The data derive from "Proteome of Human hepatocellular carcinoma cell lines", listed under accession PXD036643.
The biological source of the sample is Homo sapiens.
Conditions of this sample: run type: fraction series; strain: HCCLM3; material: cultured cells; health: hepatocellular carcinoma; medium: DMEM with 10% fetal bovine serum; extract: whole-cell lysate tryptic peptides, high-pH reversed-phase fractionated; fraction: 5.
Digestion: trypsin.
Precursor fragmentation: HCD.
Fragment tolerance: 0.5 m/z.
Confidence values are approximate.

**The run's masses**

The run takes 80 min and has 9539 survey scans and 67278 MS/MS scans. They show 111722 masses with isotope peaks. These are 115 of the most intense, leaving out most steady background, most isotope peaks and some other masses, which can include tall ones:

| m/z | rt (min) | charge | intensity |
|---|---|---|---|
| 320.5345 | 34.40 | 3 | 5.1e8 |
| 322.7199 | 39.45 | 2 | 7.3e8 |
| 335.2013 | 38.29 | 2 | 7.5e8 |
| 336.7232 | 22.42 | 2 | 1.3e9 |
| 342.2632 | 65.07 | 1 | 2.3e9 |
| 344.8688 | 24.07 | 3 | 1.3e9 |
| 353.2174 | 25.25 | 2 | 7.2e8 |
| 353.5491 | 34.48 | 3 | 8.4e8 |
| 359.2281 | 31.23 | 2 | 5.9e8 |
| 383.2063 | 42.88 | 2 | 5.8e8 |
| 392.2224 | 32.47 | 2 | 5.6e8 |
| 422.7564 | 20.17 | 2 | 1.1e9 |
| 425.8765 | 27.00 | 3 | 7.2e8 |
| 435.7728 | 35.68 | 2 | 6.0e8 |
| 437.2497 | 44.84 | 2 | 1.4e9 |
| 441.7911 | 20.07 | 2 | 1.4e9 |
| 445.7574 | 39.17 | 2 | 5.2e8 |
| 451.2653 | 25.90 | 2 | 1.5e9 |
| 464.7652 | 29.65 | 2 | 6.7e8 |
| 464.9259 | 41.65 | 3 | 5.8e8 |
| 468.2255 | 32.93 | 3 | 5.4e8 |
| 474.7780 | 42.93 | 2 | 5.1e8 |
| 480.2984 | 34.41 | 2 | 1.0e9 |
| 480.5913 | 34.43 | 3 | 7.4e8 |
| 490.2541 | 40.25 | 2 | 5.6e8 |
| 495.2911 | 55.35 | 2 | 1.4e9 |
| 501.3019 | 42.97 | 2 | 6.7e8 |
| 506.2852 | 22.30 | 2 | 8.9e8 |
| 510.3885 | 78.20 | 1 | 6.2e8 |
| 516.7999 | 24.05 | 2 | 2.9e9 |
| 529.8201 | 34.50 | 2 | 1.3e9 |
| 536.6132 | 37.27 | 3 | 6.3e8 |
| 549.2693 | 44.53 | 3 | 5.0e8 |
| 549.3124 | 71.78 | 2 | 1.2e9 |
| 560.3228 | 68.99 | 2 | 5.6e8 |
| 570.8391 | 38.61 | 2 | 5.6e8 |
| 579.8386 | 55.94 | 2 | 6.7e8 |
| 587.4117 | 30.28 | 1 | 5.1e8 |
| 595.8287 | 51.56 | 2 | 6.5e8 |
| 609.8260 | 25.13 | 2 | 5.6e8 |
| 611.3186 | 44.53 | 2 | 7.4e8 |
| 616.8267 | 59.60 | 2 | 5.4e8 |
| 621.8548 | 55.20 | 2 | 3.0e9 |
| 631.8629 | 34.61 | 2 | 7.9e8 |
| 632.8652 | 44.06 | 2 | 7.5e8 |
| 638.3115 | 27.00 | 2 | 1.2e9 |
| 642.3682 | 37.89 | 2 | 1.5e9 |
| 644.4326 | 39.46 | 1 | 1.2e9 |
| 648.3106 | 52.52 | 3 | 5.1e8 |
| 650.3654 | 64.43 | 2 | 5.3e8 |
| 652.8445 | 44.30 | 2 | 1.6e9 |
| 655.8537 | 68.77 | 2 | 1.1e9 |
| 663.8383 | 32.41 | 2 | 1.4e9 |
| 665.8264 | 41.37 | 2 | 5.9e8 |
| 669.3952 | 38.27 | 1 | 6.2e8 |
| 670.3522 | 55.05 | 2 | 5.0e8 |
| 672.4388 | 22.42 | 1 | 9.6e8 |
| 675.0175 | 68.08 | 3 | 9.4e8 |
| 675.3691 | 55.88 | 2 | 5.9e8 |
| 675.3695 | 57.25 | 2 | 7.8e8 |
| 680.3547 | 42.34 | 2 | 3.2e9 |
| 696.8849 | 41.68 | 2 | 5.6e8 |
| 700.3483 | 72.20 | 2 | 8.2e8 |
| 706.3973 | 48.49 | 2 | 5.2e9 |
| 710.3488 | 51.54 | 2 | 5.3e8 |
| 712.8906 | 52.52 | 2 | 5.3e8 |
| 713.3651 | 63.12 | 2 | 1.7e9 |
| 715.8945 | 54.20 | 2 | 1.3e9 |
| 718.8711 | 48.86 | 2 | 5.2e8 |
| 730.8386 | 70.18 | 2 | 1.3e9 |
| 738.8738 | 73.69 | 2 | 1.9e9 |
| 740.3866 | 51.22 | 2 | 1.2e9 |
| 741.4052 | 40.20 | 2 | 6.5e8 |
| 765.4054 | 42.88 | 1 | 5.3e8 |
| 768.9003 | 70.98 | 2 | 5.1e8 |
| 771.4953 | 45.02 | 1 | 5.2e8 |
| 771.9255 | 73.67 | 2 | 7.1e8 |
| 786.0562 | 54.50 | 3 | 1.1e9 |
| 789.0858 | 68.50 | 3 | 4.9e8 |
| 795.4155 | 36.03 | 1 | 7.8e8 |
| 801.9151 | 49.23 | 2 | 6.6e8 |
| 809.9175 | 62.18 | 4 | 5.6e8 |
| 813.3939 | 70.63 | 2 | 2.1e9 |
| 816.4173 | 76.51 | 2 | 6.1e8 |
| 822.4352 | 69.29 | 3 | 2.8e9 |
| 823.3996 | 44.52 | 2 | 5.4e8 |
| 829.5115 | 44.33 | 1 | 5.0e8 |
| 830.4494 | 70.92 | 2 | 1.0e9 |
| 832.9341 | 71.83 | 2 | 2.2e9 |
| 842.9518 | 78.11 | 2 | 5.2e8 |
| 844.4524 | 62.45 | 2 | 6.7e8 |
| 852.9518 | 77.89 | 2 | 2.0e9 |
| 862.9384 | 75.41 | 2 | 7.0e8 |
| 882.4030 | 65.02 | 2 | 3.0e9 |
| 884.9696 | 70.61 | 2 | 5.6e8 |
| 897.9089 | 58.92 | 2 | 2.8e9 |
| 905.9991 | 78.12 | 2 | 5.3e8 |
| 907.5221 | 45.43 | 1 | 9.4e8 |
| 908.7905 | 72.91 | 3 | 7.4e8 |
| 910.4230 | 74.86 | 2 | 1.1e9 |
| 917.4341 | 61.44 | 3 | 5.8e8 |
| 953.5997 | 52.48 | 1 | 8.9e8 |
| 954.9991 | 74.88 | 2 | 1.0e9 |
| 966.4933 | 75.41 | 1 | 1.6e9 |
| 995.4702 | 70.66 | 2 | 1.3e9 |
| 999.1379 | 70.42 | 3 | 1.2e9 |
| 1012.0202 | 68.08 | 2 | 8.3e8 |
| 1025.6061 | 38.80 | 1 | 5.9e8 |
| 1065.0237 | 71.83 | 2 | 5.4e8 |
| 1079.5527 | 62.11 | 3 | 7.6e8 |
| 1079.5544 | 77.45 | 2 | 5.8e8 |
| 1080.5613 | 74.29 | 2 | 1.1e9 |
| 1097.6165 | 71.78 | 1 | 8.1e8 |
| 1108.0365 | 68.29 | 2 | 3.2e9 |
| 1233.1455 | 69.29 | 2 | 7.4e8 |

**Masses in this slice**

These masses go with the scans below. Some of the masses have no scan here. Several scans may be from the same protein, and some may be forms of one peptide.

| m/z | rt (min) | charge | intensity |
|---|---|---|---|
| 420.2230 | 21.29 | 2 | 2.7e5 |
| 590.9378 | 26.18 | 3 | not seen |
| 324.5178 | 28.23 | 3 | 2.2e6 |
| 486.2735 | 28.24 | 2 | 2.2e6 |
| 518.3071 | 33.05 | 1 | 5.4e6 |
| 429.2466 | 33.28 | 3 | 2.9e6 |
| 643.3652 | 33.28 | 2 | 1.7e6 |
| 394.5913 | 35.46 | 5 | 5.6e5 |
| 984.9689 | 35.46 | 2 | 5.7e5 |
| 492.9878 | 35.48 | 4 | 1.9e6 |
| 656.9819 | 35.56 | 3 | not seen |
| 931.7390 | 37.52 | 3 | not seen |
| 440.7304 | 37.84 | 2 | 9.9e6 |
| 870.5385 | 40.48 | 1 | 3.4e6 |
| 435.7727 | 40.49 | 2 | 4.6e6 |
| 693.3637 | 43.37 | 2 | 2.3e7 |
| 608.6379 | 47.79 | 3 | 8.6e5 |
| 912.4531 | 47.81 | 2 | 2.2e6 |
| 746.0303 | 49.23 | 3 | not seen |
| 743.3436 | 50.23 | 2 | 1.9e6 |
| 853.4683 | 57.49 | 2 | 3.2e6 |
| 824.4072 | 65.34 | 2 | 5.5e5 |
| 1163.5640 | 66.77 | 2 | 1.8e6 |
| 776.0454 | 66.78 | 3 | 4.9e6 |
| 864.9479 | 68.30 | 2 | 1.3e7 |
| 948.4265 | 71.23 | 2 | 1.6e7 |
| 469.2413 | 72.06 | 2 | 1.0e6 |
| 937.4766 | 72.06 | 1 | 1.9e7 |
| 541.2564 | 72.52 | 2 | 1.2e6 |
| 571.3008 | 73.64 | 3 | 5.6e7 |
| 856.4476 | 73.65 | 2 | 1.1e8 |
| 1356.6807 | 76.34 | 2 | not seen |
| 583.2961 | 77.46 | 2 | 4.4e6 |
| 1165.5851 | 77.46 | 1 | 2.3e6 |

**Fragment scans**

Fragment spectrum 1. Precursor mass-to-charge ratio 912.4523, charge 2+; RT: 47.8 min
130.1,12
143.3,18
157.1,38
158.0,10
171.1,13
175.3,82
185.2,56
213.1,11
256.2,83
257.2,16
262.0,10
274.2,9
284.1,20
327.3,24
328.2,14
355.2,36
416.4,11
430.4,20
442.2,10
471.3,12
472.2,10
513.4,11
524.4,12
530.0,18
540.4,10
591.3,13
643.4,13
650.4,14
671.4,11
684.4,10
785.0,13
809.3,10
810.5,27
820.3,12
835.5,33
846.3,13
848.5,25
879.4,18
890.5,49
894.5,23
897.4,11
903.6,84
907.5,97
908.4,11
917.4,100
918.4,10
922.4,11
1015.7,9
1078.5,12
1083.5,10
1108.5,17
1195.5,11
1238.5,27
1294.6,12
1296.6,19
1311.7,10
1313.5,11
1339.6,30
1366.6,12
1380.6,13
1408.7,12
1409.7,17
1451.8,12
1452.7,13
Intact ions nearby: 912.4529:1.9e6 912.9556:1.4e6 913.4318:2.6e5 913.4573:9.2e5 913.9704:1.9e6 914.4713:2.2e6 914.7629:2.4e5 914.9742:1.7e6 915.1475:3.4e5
Interpretation: AIAVLTSGGDAQGMNAAVR with a sodium ion in place of a proton (+21.982 Da) (unlocalised), probable, 90%
Source protein: ATP-dependent 6-phosphofructokinase, muscle type (PFKM, P08237)
Fragment assignments:
- 175.3: y1 +R
- 274.2: y2 +V
- 416.4: y4 +AA
- 846.3: y8
- 917.4: y9 +A
- 785.0: y16++
- 185.2: b2 +AI
- 256.2: b3 +A
- 355.2: b4 +V
- 907.5: b10
- 1294.6: b14
- 1408.7: b15 +N
- 513.4: y5-NH3
- 643.4: y6-H2O
- 1238.5: y13-NH3
- 1339.6: y14-NH3
- 1452.7: y15-NH3
- 157.1: a2 or y1-H2O
- 327.3: a4 or y3-H2O
- 903.6: precursor-H2O++
- 908.4: b10 isotope
- 918.4: y9 isotope

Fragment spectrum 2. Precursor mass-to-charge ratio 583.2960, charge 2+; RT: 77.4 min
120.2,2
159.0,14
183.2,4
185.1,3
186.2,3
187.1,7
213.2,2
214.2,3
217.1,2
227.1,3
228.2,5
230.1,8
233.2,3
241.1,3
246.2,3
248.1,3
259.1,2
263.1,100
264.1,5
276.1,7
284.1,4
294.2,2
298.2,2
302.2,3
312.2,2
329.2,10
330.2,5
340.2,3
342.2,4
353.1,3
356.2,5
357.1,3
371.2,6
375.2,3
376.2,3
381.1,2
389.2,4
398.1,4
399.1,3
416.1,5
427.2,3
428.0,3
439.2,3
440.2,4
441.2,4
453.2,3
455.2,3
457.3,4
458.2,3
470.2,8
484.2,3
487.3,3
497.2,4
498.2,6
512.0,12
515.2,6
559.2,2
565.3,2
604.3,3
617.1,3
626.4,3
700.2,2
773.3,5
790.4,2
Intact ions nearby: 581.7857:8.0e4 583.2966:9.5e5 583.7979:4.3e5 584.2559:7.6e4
Interpretation: SVDNVQFLPF, secure, 99%
Source protein: Sugar transporter SWEET1 (SLC50A1, Q9BRV3)
Fragment assignments:
- 263.1: y2 +PF
- 376.2: y3 +L
- 187.1: b2 +SV
- 302.2: b3 +D
- 416.1: b4 +N
- 515.2: b5 +V
- 790.4: b7 +QF
- 284.1: b3-H2O
- 398.1: b4-H2O
- 497.2: b5-H2O
- 498.2: b5-NH3
- 159.0: a2

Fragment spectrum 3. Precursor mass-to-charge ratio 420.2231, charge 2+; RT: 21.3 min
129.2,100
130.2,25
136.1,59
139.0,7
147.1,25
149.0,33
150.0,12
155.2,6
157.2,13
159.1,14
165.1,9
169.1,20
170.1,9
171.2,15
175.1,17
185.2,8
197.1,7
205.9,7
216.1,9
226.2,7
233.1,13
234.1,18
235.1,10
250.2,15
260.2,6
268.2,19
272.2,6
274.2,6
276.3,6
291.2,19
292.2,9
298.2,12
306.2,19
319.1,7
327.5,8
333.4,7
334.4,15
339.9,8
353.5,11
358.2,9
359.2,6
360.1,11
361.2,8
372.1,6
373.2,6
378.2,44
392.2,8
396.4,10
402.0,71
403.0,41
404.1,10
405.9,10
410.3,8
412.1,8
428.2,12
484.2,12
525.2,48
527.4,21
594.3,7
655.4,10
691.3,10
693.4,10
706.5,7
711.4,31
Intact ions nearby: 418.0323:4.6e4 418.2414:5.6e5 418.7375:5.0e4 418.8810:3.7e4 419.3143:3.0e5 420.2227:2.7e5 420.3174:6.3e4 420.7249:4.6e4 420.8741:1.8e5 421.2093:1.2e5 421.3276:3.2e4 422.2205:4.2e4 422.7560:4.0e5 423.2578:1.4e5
Interpretation: KWFSGSK, secure, 99%
Source protein: Trafficking protein particle complex subunit 8 (TRAPPC8, Q9Y2L5)
Fragment assignments:
- 147.1: y1 +K
- 234.1: y2 +S
- 291.2: y3 +G
- 378.2: y4 +S
- 525.2: y5 +F
- 711.4: y6 +W
- 693.4: b6
- 129.2: y1-H2O
- 216.1: y2-H2O
- 298.2: b2-NH3
- 159.1: Imm-W

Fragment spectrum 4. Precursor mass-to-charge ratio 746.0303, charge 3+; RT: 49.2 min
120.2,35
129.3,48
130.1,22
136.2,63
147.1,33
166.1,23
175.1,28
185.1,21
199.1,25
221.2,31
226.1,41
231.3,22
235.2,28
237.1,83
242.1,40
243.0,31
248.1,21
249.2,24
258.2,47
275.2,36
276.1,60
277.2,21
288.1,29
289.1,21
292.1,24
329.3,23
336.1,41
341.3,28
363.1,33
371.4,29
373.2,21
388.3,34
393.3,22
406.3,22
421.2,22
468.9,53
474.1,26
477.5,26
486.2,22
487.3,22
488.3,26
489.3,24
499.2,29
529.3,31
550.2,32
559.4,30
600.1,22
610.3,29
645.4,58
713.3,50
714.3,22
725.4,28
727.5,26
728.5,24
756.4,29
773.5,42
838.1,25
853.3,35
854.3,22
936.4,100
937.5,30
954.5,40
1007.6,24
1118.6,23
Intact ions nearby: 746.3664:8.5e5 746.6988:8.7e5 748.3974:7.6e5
Interpretation: VHVGGC[Carbamidomethyl]DQTFQAYQSGLLQK, secure, 99%
Source protein: Thioredoxin reductase 3 (TXNRD3, Q86VQ6)
Fragment assignments:
- 147.1: y1 +K
- 275.2: y2 +Q
- 388.3: y3 +L
- 645.4: y6 +SGL
- 773.5: y7 +Q
- 936.4: y8 +Y
- 468.9: y8++
- 1007.6: y9 +A
- 713.3: y19+++
- 237.1: b2 +VH
- 336.1: b3 +V
- 393.3: b4 +G
- 226.1: b5++ +G
- 610.3: b6 +C[Carbamidomethyl]
- 725.4: b7 +D
- 363.1: b7++
- 853.3: b8 +Q
- 954.5: b9 +T
- 258.2: y2-NH3
- 559.4: y10-H2O++
- 756.4: y13++ or y7-NH3
- 120.2: Imm-F
- 136.2: Imm-Y
- 854.3: b8 isotope
- 937.5: y8 isotope

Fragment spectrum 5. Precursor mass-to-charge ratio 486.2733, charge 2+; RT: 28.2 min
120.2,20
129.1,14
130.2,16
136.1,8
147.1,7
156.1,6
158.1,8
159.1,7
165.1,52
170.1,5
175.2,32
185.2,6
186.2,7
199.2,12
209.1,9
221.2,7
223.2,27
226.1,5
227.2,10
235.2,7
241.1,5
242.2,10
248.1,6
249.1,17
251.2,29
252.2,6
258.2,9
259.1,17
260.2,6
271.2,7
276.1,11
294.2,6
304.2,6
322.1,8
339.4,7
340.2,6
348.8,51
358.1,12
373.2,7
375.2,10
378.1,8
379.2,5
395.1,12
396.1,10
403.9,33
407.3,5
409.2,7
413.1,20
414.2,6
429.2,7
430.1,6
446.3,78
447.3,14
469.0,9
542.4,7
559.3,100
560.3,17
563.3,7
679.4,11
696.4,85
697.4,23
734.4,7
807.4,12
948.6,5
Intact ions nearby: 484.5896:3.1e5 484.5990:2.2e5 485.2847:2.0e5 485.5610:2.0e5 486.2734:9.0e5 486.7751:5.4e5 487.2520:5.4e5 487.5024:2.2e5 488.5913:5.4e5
Interpretation: FQHLASLR, secure, 99%
Source protein: Leucine-rich repeat-containing protein 14 (LRRC14, Q15048)
Fragment assignments:
- 175.2: y1 +R
- 375.2: y3 +SL
- 446.3: y4 +A
- 559.3: y5 +L
- 696.4: y6 +H
- 348.8: y6++
- 276.1: b2 +FQ
- 413.1: b3 +H
- 158.1: y1-NH3
- 358.1: y3-NH3
- 429.2: y4-NH3
- 542.4: y5-NH3
- 679.4: y6-NH3
- 807.4: y7-NH3
- 403.9: y7-H2O++
- 258.2: b2-H2O
- 259.1: b2-NH3
- 395.1: b3-H2O
- 248.1: a2
- 414.2: b3 isotope
- 447.3: y4 isotope
- 560.3: y5 isotope
- 697.4: y6 isotope

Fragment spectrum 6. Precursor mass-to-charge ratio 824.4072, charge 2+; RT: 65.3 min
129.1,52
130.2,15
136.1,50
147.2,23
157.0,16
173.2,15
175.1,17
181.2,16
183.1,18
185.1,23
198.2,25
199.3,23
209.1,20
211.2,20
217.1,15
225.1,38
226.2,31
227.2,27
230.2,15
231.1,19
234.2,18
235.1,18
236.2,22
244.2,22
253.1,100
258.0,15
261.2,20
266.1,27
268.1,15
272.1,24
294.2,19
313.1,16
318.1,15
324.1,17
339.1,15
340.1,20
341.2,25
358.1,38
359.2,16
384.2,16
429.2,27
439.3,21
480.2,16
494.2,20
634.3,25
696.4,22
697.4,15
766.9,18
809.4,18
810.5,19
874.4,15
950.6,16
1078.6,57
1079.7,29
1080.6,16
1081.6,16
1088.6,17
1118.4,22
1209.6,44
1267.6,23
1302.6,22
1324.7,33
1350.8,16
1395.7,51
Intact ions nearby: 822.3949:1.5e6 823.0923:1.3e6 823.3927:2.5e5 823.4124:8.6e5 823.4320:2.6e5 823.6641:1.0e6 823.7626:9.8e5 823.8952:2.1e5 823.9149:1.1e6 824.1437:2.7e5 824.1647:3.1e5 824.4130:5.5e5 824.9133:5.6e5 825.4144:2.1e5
Interpretation: unassigned

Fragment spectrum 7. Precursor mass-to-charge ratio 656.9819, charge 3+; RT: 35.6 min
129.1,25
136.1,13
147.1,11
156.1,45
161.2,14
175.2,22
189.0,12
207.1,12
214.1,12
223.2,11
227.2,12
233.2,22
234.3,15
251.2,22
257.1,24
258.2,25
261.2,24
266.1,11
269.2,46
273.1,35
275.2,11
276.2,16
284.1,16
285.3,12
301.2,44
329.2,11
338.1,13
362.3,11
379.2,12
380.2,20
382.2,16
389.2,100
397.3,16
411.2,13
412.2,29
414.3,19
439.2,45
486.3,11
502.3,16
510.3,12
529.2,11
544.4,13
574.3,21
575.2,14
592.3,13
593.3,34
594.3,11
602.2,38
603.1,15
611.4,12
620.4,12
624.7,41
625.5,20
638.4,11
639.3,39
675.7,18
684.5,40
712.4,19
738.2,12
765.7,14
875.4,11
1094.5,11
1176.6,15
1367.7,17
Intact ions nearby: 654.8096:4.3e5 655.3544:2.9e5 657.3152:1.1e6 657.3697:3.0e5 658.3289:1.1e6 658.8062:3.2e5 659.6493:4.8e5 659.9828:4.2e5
Interpretation: TSLHYPESFNHPFHQK, secure, 99%
Source protein: Trafficking protein particle complex subunit 8 (TRAPPC8, Q9Y2L5)
Fragment assignments:
- 147.1: y1 +K
- 275.2: y2 +Q
- 412.2: y3 +H
- 397.3: y6++ +HPF
- 1367.7: y11
- 684.5: y11++
- 765.7: y12++ +Y
- 189.0: b2 +TS
- 439.2: b4 +LH
- 602.2: b5 +Y
- 1176.6: b10
- 129.1: y1-H2O
- 257.1: y2-H2O
- 258.2: y2-NH3
- 638.4: y5-H2O
- 639.3: y5-NH3
- 284.1: b3-H2O
- 411.2: a4
- 574.3: a5
- 136.1: Imm-Y
- 603.1: b5 isotope

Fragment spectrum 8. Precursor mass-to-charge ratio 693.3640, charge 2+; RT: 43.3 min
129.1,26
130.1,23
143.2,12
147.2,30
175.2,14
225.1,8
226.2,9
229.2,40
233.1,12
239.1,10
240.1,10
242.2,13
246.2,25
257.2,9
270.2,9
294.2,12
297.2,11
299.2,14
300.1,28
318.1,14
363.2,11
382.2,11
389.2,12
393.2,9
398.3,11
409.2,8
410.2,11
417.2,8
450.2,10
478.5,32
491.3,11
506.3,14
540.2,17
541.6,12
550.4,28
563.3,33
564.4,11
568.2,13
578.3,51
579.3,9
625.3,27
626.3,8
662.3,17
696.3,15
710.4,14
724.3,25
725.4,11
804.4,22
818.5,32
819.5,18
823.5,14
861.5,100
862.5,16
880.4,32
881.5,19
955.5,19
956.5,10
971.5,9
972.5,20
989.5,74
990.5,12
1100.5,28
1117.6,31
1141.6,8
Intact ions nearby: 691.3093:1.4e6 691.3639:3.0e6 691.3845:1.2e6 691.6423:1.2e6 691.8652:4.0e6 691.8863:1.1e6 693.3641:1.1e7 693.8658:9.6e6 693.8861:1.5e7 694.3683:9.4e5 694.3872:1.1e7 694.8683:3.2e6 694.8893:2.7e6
Interpretation: IDAMHGVVGPYVK, secure, 99%
Source protein: Phosphoglucomutase-1 (PGM1, P36871)
Fragment assignments:
- 147.2: y1 +K
- 246.2: y2 +V
- 409.2: y3 +Y
- 506.3: y4 +P
- 563.3: y5 +G
- 662.3: y6 +V
- 818.5: y8 +GV
- 955.5: y9 +H
- 478.5: y9++
- 229.2: b2 +ID
- 300.1: b3 +A
- 568.2: b5 +MH
- 625.3: b6 +G
- 724.3: b7 +V
- 823.5: b8 +V
- 880.4: b9 +G
- 129.1: y1-H2O
- 540.2: a5
- 696.3: a7
- 564.4: y5 isotope
- 626.3: b6 isotope
- 725.4: b7 isotope
- 819.5: y8 isotope
- 881.5: b9 isotope
- 956.5: y9 isotope

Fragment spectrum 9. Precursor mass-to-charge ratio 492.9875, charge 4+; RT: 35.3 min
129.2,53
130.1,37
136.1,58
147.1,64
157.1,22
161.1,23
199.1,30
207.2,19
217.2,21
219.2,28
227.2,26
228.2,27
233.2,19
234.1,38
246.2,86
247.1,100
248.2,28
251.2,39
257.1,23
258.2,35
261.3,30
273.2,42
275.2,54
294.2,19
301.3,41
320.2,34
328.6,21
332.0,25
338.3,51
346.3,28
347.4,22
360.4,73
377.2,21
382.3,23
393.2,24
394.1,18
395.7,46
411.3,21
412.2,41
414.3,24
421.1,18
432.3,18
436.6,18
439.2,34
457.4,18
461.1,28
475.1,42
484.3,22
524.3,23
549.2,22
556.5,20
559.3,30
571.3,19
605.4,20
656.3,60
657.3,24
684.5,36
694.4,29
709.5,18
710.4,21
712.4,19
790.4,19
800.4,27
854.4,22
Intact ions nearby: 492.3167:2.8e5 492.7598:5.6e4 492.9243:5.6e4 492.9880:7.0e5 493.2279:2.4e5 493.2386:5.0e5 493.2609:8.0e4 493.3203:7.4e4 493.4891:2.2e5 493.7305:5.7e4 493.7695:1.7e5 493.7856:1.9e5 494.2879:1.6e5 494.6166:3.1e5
Same neutral mass as scan 7, at another charge and at about the same time. The peaks in common include scan 7's b4, y1, y2, y3 and y11++.
Interpretation: TSLHYPESFNHPFHQK, secure, 99%
Source protein: Trafficking protein particle complex subunit 8 (TRAPPC8, Q9Y2L5)
Fragment assignments:
- 147.1: y1 +K
- 275.2: y2 +Q
- 412.2: y3 +H
- 559.3: y4 +F
- 656.3: y5 +P
- 571.3: y9++
- 684.5: y11++ +PE
- 439.2: b4
- 257.1: y2-H2O
- 161.1: a2
- 136.1: Imm-Y

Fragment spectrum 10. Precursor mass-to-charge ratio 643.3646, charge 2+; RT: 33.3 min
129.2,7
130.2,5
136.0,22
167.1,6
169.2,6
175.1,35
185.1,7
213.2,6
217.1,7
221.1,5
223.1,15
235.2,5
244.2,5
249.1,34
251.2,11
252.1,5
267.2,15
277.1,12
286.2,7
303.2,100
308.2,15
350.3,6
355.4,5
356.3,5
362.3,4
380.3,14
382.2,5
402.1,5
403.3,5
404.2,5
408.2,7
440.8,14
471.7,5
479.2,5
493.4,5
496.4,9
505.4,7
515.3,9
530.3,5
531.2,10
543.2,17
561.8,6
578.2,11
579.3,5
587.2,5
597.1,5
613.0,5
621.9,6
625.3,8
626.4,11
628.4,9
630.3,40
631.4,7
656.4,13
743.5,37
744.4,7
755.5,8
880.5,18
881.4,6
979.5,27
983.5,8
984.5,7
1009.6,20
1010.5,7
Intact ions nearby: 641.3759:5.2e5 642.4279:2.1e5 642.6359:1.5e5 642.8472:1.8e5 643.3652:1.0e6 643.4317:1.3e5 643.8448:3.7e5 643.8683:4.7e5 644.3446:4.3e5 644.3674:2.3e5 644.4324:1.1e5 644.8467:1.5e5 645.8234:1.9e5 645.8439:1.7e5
Interpretation: YLEHLVIDKR, secure, 99%
Source protein: Transforming growth factor-beta receptor-associated protein 1 (TGFBRAP1, Q8WUH2)
Fragment assignments:
- 175.1: y1 +R
- 303.2: y2 +K
- 531.2: y4 +ID
- 630.3: y5 +V
- 743.5: y6 +L
- 880.5: y7 +H
- 440.8: y7++
- 1009.6: y8 +E
- 505.4: y8++
- 561.8: y9++ +L
- 277.1: b2 +YL
- 543.2: b4 +EH
- 656.4: b5 +L
- 755.5: b6 +V
- 983.5: b8 +ID
- 286.2: y2-NH3
- 496.4: y8-H2O++
- 249.1: a2
- 515.3: a4
- 628.4: a5
- 631.4: y5 isotope
- 744.4: y6 isotope
- 881.4: y7 isotope
- 1010.5: y8 isotope

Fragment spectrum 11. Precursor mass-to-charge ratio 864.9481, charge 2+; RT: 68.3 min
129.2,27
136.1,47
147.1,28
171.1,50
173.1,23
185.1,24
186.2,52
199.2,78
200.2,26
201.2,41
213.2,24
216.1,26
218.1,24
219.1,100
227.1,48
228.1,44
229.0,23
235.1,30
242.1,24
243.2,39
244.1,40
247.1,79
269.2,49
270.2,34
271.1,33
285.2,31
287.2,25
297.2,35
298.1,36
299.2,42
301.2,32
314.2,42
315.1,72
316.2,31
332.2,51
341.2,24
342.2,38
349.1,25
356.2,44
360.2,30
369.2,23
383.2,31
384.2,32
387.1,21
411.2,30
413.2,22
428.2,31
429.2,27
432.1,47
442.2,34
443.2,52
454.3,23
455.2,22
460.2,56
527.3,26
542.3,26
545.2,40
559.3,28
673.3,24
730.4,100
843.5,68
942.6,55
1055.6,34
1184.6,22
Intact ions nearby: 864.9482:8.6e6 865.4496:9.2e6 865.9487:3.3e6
Interpretation: DMLNAEIVLGNVQNAK, secure, 99%
Source protein: U5 small nuclear ribonucleoprotein 200 kDa helicase (SNRNP200, O75643)
Fragment assignments:
- 147.1: y1 +K
- 218.1: y2 +A
- 460.2: y4 +QN
- 559.3: y5 +V
- 673.3: y6 +N
- 730.4: y7 +G
- 843.5: y8 +L
- 942.6: y9 +V
- 1055.6: y10 +I
- 1184.6: y11 +E
- 247.1: b2 +DM
- 360.2: b3 +L
- 545.2: b5 +NA
- 129.2: y1-H2O
- 314.2: y3-H2O
- 542.3: y5-NH3
- 342.2: b3-H2O
- 527.3: b5-H2O
- 219.1: a2
- 332.2: y3 or a3

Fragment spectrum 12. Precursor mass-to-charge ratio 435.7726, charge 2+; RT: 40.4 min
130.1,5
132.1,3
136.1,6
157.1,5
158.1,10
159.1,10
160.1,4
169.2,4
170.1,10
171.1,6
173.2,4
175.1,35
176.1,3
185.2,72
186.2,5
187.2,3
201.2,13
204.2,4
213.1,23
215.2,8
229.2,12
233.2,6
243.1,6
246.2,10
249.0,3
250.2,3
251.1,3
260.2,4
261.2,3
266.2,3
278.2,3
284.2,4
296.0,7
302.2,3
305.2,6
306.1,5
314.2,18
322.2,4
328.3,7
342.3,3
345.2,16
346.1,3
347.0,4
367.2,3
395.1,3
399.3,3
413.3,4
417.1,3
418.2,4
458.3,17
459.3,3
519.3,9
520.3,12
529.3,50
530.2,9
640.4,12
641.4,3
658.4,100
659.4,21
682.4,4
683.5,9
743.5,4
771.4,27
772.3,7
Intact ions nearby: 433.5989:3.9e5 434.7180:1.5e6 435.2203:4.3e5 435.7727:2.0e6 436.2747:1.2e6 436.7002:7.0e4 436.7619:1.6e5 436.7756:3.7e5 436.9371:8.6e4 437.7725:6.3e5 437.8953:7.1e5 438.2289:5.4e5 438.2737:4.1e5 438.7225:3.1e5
Interpretation: VLEALVAR, secure, 99%
Source protein: U5 small nuclear ribonucleoprotein 200 kDa helicase (SNRNP200, O75643)
Fragment assignments:
- 175.1: y1 +R
- 246.2: y2 +A
- 345.2: y3 +V
- 458.3: y4 +L
- 529.3: y5 +A
- 658.4: y6 +E
- 771.4: y7 +L
- 213.1: b2 +VL
- 413.3: b4 +EA
- 157.1: y1-H2O
- 158.1: y1-NH3
- 229.2: y2-NH3
- 328.3: y3-NH3
- 640.4: y6-H2O
- 395.1: b4-H2O
- 185.2: a2
- 314.2: a3
- 459.3: y4 isotope
- 530.2: y5 isotope
- 659.4: y6 isotope
- 772.3: y7 isotope

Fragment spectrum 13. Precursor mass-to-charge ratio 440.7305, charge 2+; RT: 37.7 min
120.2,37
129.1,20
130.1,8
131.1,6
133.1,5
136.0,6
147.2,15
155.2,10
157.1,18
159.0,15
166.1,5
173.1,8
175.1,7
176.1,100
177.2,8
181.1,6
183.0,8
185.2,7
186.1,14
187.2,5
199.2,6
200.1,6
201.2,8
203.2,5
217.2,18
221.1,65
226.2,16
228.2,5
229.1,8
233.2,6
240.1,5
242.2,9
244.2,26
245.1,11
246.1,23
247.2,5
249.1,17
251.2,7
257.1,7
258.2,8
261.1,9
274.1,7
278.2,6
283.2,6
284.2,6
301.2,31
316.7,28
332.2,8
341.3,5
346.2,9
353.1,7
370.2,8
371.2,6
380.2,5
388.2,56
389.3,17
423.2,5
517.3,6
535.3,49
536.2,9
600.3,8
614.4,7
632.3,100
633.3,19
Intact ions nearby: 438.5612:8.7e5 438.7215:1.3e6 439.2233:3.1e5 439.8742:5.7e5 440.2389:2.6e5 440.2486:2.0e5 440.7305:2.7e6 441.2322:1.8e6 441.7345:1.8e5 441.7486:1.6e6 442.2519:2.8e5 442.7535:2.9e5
Interpretation: FTPFSGPK, secure, 99%
Source protein: Xaa-Pro dipeptidase (PEPD, P12955)
Fragment assignments:
- 147.2: y1 +K
- 244.2: y2 +P
- 301.2: y3 +G
- 388.2: y4 +S
- 535.3: y5 +F
- 632.3: y6 +P
- 316.7: y6++
- 249.1: b2 +FT
- 346.2: b3 +P
- 129.1: y1-H2O
- 226.2: y2-H2O
- 283.2: y3-H2O
- 370.2: y4-H2O
- 517.3: y5-H2O
- 614.4: y6-H2O
- 221.1: a2
- 389.3: y4 isotope
- 536.2: y5 isotope
- 633.3: y6 isotope

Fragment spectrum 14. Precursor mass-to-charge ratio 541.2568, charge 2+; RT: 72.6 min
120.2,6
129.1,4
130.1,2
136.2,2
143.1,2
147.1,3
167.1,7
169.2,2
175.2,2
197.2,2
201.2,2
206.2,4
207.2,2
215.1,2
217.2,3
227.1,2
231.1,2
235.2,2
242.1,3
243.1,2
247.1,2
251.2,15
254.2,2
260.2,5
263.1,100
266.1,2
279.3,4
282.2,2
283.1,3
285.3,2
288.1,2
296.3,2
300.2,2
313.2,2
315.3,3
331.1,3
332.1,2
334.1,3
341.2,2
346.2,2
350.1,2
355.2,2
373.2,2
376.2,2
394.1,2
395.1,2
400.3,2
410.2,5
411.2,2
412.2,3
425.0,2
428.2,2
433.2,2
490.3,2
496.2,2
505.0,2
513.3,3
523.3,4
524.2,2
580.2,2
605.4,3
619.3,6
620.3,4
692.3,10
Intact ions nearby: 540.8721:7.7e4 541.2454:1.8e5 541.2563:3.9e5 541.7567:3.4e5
Interpretation: MMKDLEALM, uncertain, 55%; DM[Oxidation]LTDEITK, outside chance, 10%; anything else, outside chance, 35%
The evidence is split between these peptides.
Source protein: Phosphoglucomutase-1 (PGM1, P36871), if the peptide is right
Fragment assignments for the first candidate:
- 334.1: y3 +ALM
- 619.3: b5
- 373.2: b3-H2O
- 263.1: y2 or b2

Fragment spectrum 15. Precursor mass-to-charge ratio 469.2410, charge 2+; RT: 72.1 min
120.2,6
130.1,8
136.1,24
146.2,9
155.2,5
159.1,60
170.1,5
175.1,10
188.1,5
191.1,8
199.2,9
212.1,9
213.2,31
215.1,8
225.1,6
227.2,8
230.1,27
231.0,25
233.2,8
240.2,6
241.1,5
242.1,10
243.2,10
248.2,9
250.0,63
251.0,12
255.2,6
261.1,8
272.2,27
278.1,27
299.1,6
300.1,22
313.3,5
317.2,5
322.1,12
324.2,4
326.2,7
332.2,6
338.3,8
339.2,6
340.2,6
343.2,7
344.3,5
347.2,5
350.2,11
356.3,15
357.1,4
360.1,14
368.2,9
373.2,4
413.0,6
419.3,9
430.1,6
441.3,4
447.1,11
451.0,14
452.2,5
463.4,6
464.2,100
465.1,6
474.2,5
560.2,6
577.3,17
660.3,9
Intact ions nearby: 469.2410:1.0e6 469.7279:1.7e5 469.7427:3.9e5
Interpretation: NYWLLQT, probable, 95%
Source protein: Sugar transporter SWEET1 (SLC50A1, Q9BRV3)
Fragment assignments:
- 120.2: y1 +T
- 248.2: y2 +Q
- 474.2: y4 +LL
- 660.3: y5 +W
- 278.1: b2 +NY
- 464.2: b3 +W
- 577.3: b4 +L
- 230.1: y2-H2O
- 343.2: y3-H2O
- 261.1: b2-NH3
- 447.1: b3-NH3
- 560.2: b4-NH3
- 250.0: a2
- 136.1: Imm-Y
- 159.1: Imm-W
- 465.1: b3 isotope

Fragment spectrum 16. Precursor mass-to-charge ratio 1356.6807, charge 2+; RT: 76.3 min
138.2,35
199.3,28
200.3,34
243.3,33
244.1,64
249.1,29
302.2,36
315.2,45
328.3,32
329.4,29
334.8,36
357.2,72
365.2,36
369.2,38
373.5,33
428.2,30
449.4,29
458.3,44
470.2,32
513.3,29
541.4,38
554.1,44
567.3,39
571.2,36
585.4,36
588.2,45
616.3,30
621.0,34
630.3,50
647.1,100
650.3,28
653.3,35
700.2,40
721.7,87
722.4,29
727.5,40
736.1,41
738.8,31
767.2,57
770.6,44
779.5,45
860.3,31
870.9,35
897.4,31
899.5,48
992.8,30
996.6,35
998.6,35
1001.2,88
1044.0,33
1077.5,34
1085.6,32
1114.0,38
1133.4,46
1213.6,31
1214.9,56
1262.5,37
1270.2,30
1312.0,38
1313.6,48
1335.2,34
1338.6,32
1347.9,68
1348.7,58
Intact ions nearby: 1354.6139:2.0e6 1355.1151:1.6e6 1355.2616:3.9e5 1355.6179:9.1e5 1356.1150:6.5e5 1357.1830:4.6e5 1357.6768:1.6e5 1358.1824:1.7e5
Interpretation: LENLNEAIEEDIVQSVLRPTNC[Carbamidomethyl]R, probable, 90%
Source protein: Wings apart-like protein homolog (WAPL, Q7Z5K2)
Fragment assignments:
- 449.4: y3 +NC[Carbamidomethyl]R
- 647.1: y5 +PT
- 779.5: y13++
- 243.3: b2 +LE
- 357.2: b3 +N
- 470.2: b4 +L
- 897.4: b8
- 567.3: b5-NH3
- 1347.9: precursor-H2O++

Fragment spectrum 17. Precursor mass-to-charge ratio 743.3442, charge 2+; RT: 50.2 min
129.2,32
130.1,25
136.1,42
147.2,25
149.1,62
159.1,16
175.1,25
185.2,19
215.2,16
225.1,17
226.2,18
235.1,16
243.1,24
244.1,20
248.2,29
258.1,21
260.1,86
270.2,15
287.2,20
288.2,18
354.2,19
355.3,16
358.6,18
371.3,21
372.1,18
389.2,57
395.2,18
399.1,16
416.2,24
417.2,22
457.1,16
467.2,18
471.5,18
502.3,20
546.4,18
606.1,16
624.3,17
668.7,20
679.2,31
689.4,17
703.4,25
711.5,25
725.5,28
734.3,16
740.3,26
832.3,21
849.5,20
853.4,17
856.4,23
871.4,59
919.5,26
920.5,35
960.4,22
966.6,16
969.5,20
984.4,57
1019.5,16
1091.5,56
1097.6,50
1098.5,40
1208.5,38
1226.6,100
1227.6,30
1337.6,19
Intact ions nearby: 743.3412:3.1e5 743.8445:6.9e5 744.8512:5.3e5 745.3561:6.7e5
Interpretation: MQELLMAHDFTK with a sodium ion in place of a proton (+21.982 Da) (unlocalised), probable, 90%
Source protein: EH domain-containing protein 2 (EHD2, Q9NZN4)
Fragment assignments:
- 147.2: y1 +K
- 248.2: y2 +T
- 395.2: y3 +F
- 740.3: y6 +AHD[Cation:Na]
- 871.4: y7 +M
- 984.4: y8 +L
- 1097.6: y9 +L
- 1226.6: y10 +E
- 260.1: b2 +MQ
- 389.2: b3 +E
- 502.3: b4 +L
- 1091.5: b9
- 546.4: b9++
- 129.2: y1-H2O
- 853.4: y7-H2O
- 1337.6: y11-NH3
- 243.1: b2-NH3
- 734.3: precursor-H2O++
- 1098.5: y9 isotope
- 1227.6: y10 isotope

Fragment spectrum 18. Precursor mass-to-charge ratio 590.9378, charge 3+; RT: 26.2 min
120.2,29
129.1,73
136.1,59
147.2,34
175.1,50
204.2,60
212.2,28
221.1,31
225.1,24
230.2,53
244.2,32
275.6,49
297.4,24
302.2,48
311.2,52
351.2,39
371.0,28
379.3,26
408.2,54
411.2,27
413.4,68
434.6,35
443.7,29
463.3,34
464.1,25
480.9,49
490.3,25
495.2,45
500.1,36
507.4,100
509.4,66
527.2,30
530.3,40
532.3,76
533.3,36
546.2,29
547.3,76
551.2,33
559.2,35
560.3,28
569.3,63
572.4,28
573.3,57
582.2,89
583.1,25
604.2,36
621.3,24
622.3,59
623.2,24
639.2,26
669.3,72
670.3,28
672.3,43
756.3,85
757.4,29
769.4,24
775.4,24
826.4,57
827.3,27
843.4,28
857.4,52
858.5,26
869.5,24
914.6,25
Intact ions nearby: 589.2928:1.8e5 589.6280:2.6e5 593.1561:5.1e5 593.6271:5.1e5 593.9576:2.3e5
Interpretation: QQSHSAFGATSSSSGFGK, secure, 99%
Source protein: ATP-dependent RNA helicase DDX42 (DDX42, Q86XP3)
Fragment assignments:
- 147.2: y1 +K
- 204.2: y2 +G
- 351.2: y3 +F
- 408.2: y4 +G
- 495.2: y5 +S
- 582.2: y6 +S
- 669.3: y7 +S
- 756.3: y8 +S
- 857.4: y9 +T
- 639.2: b6
- 843.4: b8 +FG
- 621.3: b6-H2O
- 769.4: b7-NH3
- 775.4: b16-H2O++
- 583.1: y6 isotope
- 670.3: y7 isotope
- 757.4: y8 isotope
- 858.5: y9 isotope

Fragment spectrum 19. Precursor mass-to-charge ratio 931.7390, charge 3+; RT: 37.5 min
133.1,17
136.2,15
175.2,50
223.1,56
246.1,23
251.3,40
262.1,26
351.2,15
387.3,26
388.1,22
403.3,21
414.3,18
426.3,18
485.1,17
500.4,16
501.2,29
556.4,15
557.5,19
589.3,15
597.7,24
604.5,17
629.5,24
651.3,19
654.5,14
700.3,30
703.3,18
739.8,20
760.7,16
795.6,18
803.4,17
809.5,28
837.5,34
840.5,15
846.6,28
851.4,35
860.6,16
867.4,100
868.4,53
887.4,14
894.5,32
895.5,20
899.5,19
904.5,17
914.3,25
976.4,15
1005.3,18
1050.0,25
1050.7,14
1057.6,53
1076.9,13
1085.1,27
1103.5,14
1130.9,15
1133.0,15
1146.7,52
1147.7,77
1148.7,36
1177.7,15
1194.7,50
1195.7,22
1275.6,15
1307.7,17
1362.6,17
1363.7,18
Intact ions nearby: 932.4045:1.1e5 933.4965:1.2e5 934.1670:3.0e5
Interpretation: SYTC[Carbamidomethyl]IC[Carbamidomethyl]GSGENSAVLHYGHAGAPNDR, secure, 99%
Source protein: Xaa-Pro dipeptidase (PEPD, P12955)
Fragment assignments:
- 175.2: y1 +R
- 501.2: y4 +PND
- 629.5: y6 +GA
- 700.3: y7 +A
- 837.5: y8 +H
- 894.5: y9 +G
- 1057.6: y10 +Y
- 1194.7: y11 +H
- 1307.7: y12 +L
- 654.5: y12++
- 739.8: y14++ +AV
- 904.5: y17++ +ENS
- 976.4: y19++ +SG
- 1005.3: y20++ +G
- 1085.1: y21++ +C[Carbamidomethyl]
- 251.3: b2 +SY
- 387.3: y3-NH3
- 1177.7: y11-NH3
- 223.1: a2
- 136.2: Imm-Y
- 895.5: y9 isotope

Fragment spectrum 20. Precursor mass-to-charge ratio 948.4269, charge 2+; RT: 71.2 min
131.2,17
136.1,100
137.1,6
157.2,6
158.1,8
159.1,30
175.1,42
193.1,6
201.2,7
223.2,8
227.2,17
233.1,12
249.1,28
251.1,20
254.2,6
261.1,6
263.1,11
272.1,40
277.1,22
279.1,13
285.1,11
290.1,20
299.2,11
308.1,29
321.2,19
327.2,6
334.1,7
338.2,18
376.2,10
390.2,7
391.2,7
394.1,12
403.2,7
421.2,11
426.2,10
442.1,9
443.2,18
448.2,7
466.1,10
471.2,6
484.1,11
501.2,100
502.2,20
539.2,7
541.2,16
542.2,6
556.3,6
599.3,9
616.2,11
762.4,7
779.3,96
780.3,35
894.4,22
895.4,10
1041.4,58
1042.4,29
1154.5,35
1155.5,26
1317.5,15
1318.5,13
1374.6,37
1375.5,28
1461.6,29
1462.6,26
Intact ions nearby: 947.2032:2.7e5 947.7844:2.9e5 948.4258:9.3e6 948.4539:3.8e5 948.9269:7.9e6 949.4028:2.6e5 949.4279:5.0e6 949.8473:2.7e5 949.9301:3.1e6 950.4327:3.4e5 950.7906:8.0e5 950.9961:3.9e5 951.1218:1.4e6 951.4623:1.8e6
Interpretation: SAIYSGYIFDYDYYR, secure, 99%
Source protein: RNA-binding protein Raly (RALY, Q9UKM9)
Fragment assignments:
- 175.1: y1 +R
- 338.2: y2 +Y
- 501.2: y3 +Y
- 616.2: y4 +D
- 779.3: y5 +Y
- 894.4: y6 +D
- 1041.4: y7 +F
- 1154.5: y8 +I
- 1317.5: y9 +Y
- 1374.6: y10 +G
- 1461.6: y11 +S
- 159.1: b2 +SA
- 272.1: b3 +I
- 157.2: y1-H2O
- 158.1: y1-NH3
- 321.2: y2-NH3
- 484.1: y3-NH3
- 599.3: y4-NH3
- 762.4: y5-NH3
- 254.2: b3-H2O
- 131.2: a2
- 136.1: Imm-Y
- 502.2: y3 isotope
- 780.3: y5 isotope
- 895.4: y6 isotope
- 1042.4: y7 isotope
- 1155.5: y8 isotope
- 1318.5: y9 isotope
- 1375.5: y10 isotope
- 1462.6: y11 isotope

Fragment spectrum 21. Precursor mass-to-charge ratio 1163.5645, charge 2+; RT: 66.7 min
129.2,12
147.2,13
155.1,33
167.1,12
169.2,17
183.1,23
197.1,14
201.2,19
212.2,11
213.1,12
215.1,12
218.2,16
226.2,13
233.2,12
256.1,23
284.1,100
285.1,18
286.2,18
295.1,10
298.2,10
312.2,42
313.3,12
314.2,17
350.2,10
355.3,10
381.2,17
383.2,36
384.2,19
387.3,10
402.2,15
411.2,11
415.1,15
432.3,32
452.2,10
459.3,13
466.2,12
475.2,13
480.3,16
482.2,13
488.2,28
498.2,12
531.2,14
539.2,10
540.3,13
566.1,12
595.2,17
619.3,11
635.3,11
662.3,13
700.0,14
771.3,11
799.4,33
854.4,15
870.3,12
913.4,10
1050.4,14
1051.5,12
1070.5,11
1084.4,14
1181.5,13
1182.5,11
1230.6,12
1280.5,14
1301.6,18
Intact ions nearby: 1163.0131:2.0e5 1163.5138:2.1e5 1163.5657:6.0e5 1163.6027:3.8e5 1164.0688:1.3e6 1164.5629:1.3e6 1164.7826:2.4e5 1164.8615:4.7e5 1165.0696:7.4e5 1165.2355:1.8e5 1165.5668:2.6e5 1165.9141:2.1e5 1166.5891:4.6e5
Interpretation: VTMPGEPVDVAC[Carbamidomethyl]GVDHMVTLAK, probable, 90%
Source protein: RCC1-like G exchanging factor-like protein (RCC1L, Q96I51)
Fragment assignments:
- 147.2: y1 +K
- 218.2: y2 +A
- 432.3: y4 +TL
- 531.2: y5 +V
- 662.3: y6 +M
- 799.4: y7 +H
- 1070.5: y10 +GVD
- 1230.6: y11 +C[Carbamidomethyl]
- 1301.6: y12 +A
- 201.2: b2 +VT
- 183.1: b2-H2O
- 411.2: b4-H2O
- 314.2: b3-H2O or y3-NH3

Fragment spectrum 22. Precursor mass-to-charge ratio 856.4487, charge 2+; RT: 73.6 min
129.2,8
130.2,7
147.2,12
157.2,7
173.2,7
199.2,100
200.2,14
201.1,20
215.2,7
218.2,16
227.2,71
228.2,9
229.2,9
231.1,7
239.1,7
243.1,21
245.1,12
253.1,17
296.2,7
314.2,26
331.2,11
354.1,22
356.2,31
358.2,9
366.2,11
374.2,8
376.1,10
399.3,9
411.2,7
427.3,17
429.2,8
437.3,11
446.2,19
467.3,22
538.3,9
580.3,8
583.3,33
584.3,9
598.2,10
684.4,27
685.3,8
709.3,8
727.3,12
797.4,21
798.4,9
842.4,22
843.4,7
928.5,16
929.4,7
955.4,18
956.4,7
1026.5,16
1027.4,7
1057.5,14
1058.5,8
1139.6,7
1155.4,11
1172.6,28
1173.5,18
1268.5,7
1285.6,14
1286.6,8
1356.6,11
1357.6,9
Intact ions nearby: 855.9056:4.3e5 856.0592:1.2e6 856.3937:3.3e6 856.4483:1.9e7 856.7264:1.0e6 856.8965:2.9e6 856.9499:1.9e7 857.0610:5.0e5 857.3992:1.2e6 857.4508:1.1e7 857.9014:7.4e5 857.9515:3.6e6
Interpretation: LLEALDEMLTHDIAK, secure, 99%
Source protein: EH domain-containing protein 2 (EHD2, Q9NZN4)
Fragment assignments:
- 147.2: y1 +K
- 218.2: y2 +A
- 331.2: y3 +I
- 446.2: y4 +D
- 583.3: y5 +H
- 684.4: y6 +T
- 797.4: y7 +L
- 928.5: y8 +M
- 1057.5: y9 +E
- 1172.6: y10 +D
- 1285.6: y11 +L
- 1356.6: y12 +A
- 227.2: b2 +LL
- 356.2: b3 +E
- 427.3: b4 +A
- 129.2: y1-H2O
- 201.1: y2-NH3
- 314.2: y3-NH3
- 429.2: y4-NH3
- 1268.5: y11-NH3
- 199.2: a2
- 399.3: a4 or y7++
- 584.3: y5 isotope
- 685.3: y6 isotope
- 798.4: y7 isotope
- 929.4: y8 isotope
- 1058.5: y9 isotope
- 1173.5: y10 isotope
- 1286.6: y11 isotope
- 1357.6: y12 isotope

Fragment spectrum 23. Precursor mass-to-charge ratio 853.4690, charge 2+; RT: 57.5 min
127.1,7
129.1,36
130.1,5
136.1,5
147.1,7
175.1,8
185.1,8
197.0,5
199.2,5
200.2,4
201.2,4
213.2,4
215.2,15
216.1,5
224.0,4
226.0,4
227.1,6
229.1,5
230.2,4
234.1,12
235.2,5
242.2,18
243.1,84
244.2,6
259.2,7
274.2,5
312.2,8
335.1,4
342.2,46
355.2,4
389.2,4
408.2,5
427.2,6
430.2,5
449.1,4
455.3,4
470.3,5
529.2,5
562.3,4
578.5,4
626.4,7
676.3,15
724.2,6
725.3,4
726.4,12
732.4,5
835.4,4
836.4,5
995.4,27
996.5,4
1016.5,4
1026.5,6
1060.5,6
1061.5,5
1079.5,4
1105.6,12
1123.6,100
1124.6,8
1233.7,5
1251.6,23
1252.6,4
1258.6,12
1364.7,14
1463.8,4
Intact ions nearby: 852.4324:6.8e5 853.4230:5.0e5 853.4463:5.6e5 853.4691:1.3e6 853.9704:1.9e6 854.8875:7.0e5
Interpretation: IEVIKPGDLGVDLTSK, carrying a sodium ion in place of a proton (+21.982 Da) at an undetermined site, probable, 90%
Source protein: Electron transfer flavoprotein subunit beta (ETFB, P38117)
Fragment assignments:
- 147.1: y1 +K
- 234.1: y2 +S
- 335.1: y3 +T
- 1026.5: y10
- 1123.6: y11 +P
- 562.3: y11++
- 1251.6: y12 +K
- 626.4: y12++
- 1364.7: y13 +I
- 1463.8: y14 +V
- 732.4: y14++
- 243.1: b2 +IE
- 342.2: b3 +V
- 455.3: b4 +I
- 1258.6: b12
- 129.1: y1-H2O
- 430.2: y4-H2O
- 836.4: y8-H2O
- 1105.6: y11-H2O
- 1233.7: y12-H2O
- 226.0: b2-NH3
- 835.4: b8-NH3
- 215.2: a2
- 427.2: a4
- 1124.6: y11 isotope
- 1252.6: y12 isotope

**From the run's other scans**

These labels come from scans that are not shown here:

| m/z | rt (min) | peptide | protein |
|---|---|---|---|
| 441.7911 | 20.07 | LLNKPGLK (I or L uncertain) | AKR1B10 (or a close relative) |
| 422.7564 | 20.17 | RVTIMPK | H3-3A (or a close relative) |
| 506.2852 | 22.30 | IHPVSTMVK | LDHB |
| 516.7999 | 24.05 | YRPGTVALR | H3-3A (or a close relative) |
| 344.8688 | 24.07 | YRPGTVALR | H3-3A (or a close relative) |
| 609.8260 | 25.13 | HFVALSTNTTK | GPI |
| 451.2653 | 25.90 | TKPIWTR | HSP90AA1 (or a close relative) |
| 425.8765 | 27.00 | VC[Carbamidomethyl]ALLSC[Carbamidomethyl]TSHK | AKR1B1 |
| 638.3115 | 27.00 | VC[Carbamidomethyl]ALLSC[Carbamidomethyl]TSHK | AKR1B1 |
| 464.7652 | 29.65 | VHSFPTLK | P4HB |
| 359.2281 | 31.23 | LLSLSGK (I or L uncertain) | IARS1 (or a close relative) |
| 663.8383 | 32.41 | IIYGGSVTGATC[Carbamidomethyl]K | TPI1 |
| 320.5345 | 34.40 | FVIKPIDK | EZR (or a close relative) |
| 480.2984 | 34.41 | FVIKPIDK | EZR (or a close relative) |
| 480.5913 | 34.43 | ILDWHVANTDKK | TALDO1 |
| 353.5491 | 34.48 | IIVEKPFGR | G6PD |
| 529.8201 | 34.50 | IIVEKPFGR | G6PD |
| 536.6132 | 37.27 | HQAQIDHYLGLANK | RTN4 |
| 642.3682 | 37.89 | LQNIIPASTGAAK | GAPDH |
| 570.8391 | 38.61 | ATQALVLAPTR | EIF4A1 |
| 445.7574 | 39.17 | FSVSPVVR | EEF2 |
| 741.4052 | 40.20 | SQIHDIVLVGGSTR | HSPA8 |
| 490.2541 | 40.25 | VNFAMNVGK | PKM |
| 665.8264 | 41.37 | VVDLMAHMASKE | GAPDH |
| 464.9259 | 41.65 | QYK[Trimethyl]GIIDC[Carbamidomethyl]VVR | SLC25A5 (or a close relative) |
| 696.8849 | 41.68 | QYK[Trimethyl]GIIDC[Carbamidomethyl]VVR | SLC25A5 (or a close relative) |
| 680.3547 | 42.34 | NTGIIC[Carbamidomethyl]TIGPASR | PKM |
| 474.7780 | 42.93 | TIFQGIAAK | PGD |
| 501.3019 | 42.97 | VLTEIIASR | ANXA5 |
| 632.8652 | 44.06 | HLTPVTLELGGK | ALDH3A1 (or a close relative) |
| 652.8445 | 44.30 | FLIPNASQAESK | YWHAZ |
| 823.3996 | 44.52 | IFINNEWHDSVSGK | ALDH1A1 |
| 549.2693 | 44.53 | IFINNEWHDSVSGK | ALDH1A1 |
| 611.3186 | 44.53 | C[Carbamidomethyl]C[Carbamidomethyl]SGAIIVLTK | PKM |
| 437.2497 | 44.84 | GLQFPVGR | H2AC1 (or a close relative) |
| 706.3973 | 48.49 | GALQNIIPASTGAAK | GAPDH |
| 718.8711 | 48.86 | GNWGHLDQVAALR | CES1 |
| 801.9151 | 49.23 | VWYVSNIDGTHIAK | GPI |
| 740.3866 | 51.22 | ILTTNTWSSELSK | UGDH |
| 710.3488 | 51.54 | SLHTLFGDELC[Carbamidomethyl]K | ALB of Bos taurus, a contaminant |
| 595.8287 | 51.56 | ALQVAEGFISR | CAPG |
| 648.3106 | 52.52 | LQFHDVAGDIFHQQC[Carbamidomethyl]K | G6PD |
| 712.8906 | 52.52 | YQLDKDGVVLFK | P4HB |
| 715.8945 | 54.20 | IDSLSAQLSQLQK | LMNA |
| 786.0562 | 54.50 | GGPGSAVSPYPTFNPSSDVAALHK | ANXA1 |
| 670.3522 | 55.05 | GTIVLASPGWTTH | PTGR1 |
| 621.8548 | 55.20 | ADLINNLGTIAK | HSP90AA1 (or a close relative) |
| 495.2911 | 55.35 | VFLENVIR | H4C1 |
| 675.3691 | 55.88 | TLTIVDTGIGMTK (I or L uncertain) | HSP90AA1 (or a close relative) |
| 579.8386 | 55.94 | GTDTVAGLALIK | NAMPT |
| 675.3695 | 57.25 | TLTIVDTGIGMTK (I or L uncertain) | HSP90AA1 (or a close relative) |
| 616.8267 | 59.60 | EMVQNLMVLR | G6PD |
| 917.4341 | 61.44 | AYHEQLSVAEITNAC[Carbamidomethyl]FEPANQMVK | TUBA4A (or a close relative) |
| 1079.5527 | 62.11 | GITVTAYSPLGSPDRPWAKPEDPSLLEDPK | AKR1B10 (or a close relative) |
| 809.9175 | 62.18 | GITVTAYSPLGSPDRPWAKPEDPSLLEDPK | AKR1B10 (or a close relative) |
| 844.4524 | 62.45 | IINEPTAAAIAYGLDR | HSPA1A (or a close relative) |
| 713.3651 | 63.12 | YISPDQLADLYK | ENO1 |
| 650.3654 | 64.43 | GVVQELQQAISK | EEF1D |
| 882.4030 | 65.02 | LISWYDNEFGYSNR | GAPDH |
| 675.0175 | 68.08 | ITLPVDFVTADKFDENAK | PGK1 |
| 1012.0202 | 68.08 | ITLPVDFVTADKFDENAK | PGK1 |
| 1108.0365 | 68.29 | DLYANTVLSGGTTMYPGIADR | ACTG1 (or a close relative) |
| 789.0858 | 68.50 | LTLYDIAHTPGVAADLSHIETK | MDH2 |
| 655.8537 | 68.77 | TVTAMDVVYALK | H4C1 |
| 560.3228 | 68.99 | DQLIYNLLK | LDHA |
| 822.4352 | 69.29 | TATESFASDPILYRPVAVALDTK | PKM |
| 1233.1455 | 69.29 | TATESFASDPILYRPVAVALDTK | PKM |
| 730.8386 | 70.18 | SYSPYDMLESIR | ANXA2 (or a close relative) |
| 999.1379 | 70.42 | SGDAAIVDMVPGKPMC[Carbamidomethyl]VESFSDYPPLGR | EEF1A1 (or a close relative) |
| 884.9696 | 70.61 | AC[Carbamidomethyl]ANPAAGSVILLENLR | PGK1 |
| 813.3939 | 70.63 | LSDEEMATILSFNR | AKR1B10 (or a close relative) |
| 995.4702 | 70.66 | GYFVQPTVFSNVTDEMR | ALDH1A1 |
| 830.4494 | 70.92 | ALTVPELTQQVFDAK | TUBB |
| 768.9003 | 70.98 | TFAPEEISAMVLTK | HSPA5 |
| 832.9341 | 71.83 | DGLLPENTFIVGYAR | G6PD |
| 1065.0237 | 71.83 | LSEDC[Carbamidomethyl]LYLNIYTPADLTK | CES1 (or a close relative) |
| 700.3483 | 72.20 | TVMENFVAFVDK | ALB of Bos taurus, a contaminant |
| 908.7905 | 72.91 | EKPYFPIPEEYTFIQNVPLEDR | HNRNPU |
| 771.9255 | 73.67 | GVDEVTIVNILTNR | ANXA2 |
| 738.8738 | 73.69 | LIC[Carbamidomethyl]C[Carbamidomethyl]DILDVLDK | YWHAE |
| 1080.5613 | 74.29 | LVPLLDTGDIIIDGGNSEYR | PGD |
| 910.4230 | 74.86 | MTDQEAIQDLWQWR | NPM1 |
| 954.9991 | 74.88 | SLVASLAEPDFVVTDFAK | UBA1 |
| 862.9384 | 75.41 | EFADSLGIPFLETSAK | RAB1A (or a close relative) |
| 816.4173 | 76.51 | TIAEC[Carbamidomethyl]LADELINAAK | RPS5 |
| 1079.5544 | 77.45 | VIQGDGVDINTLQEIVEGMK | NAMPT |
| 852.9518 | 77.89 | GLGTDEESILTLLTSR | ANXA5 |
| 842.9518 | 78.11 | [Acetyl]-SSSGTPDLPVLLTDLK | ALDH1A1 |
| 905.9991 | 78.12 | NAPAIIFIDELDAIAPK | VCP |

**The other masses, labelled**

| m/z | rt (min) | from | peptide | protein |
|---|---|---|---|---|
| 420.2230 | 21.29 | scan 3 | KWFSGSK | TRAPPC8 |
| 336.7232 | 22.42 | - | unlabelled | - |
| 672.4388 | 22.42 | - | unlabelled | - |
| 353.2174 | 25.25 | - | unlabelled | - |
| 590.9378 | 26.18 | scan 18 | QQSHSAFGATSSSSGFGK | DDX42 |
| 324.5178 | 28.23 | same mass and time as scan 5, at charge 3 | FQHLASLR | LRRC14 |
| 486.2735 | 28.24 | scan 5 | FQHLASLR | LRRC14 |
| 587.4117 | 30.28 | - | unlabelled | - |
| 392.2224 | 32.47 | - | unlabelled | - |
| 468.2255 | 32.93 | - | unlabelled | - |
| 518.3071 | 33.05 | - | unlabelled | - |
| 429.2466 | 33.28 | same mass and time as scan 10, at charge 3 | YLEHLVIDKR | TGFBRAP1 |
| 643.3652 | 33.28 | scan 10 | YLEHLVIDKR | TGFBRAP1 |
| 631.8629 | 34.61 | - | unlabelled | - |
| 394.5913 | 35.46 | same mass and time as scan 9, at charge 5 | TSLHYPESFNHPFHQK | TRAPPC8 |
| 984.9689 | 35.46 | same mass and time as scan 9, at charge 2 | TSLHYPESFNHPFHQK | TRAPPC8 |
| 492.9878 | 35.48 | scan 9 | TSLHYPESFNHPFHQK | TRAPPC8 |
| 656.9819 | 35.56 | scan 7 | TSLHYPESFNHPFHQK | TRAPPC8 |
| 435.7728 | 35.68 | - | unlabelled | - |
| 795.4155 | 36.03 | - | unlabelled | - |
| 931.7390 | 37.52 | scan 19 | SYTC[Carbamidomethyl]IC[Carbamidomethyl]GSGENSAVLHYGHAGAPNDR | PEPD |
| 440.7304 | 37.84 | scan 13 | FTPFSGPK | PEPD |
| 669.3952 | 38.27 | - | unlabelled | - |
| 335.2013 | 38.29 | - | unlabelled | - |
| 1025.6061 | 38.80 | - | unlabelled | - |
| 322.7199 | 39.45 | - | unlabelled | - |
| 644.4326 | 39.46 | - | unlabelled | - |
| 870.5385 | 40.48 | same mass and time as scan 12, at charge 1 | VLEALVAR | SNRNP200 |
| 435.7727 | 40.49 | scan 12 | VLEALVAR | SNRNP200 |
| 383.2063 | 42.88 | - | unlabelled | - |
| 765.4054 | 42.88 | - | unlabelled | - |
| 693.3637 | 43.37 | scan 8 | IDAMHGVVGPYVK | PGM1 |
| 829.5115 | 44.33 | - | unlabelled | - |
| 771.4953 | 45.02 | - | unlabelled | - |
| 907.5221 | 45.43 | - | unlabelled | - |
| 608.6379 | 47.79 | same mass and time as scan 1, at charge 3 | AIAVLTSGGDAQGMNAAVR and a sodium ion in place of a proton (+21.982 Da), position not fixed by the fragments | PFKM |
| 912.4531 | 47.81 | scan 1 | AIAVLTSGGDAQGMNAAVR with a sodium ion in place of a proton (+21.982 Da) (unlocalised) | PFKM |
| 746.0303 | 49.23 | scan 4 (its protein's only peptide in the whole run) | VHVGGC[Carbamidomethyl]DQTFQAYQSGLLQK | TXNRD3 (rests on one peptide) |
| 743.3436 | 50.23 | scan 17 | MQELLMAHDFTK + a sodium ion in place of a proton (+21.982 Da) (site open) | EHD2 |
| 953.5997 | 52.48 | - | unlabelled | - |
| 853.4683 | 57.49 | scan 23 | IEVIKPGDLGVDLTSK with a sodium ion in place of a proton (+21.982 Da); the site is not settled | ETFB |
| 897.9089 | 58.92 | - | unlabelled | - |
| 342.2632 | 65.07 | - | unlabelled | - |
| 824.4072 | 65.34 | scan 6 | unlabelled | - |
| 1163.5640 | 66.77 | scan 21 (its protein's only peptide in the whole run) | VTMPGEPVDVAC[Carbamidomethyl]GVDHMVTLAK | RCC1L (rests on one peptide) |
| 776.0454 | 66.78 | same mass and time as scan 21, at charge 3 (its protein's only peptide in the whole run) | VTMPGEPVDVAC[Carbamidomethyl]GVDHMVTLAK | RCC1L (rests on one peptide) |
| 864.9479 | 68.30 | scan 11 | DMLNAEIVLGNVQNAK | SNRNP200 |
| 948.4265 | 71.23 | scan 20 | SAIYSGYIFDYDYYR | RALY |
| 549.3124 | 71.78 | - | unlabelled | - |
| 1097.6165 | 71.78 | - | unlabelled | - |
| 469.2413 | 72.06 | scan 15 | NYWLLQT | SLC50A1 |
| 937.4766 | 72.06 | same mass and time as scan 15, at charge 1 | NYWLLQT | SLC50A1 |
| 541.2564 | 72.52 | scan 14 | MMKDLEALM (uncertain) | PGM1, if the peptide is right |
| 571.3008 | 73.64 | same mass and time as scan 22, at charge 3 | LLEALDEMLTHDIAK | EHD2 |
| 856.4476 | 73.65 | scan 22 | LLEALDEMLTHDIAK | EHD2 |
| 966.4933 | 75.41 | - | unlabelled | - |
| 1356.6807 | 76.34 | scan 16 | LENLNEAIEEDIVQSVLRPTNC[Carbamidomethyl]R | WAPL |
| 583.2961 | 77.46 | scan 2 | SVDNVQFLPF | SLC50A1 |
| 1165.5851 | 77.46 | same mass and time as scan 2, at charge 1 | SVDNVQFLPF | SLC50A1 |
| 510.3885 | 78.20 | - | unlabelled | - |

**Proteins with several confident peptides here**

- Scans 2 and 15: 2 peptides of Sugar transporter SWEET1 (SLC50A1, Q9BRV3). These scans cover residues 38-47 and 215-221 of its 221 residues.
- Scans 3, 7 and 9: 2 peptides of Trafficking protein particle complex subunit 8 (TRAPPC8, Q9Y2L5). These scans cover residues 391-397 and 1312-1327 of its 1435 residues.
- Scans 11 and 12: 2 peptides of U5 small nuclear ribonucleoprotein 200 kDa helicase (SNRNP200, O75643). These scans cover residues 627-634 and 899-914 of its 2136 residues.
- Scans 13 and 19: 2 peptides of Xaa-Pro dipeptidase (PEPD, P12955). These scans cover residues 240-265 and 486-493 of its 493 residues.
- Scans 17 and 22: 2 peptides of EH domain-containing protein 2 (EHD2, Q9NZN4). These scans cover residues 359-370 and 378-392 of its 543 residues.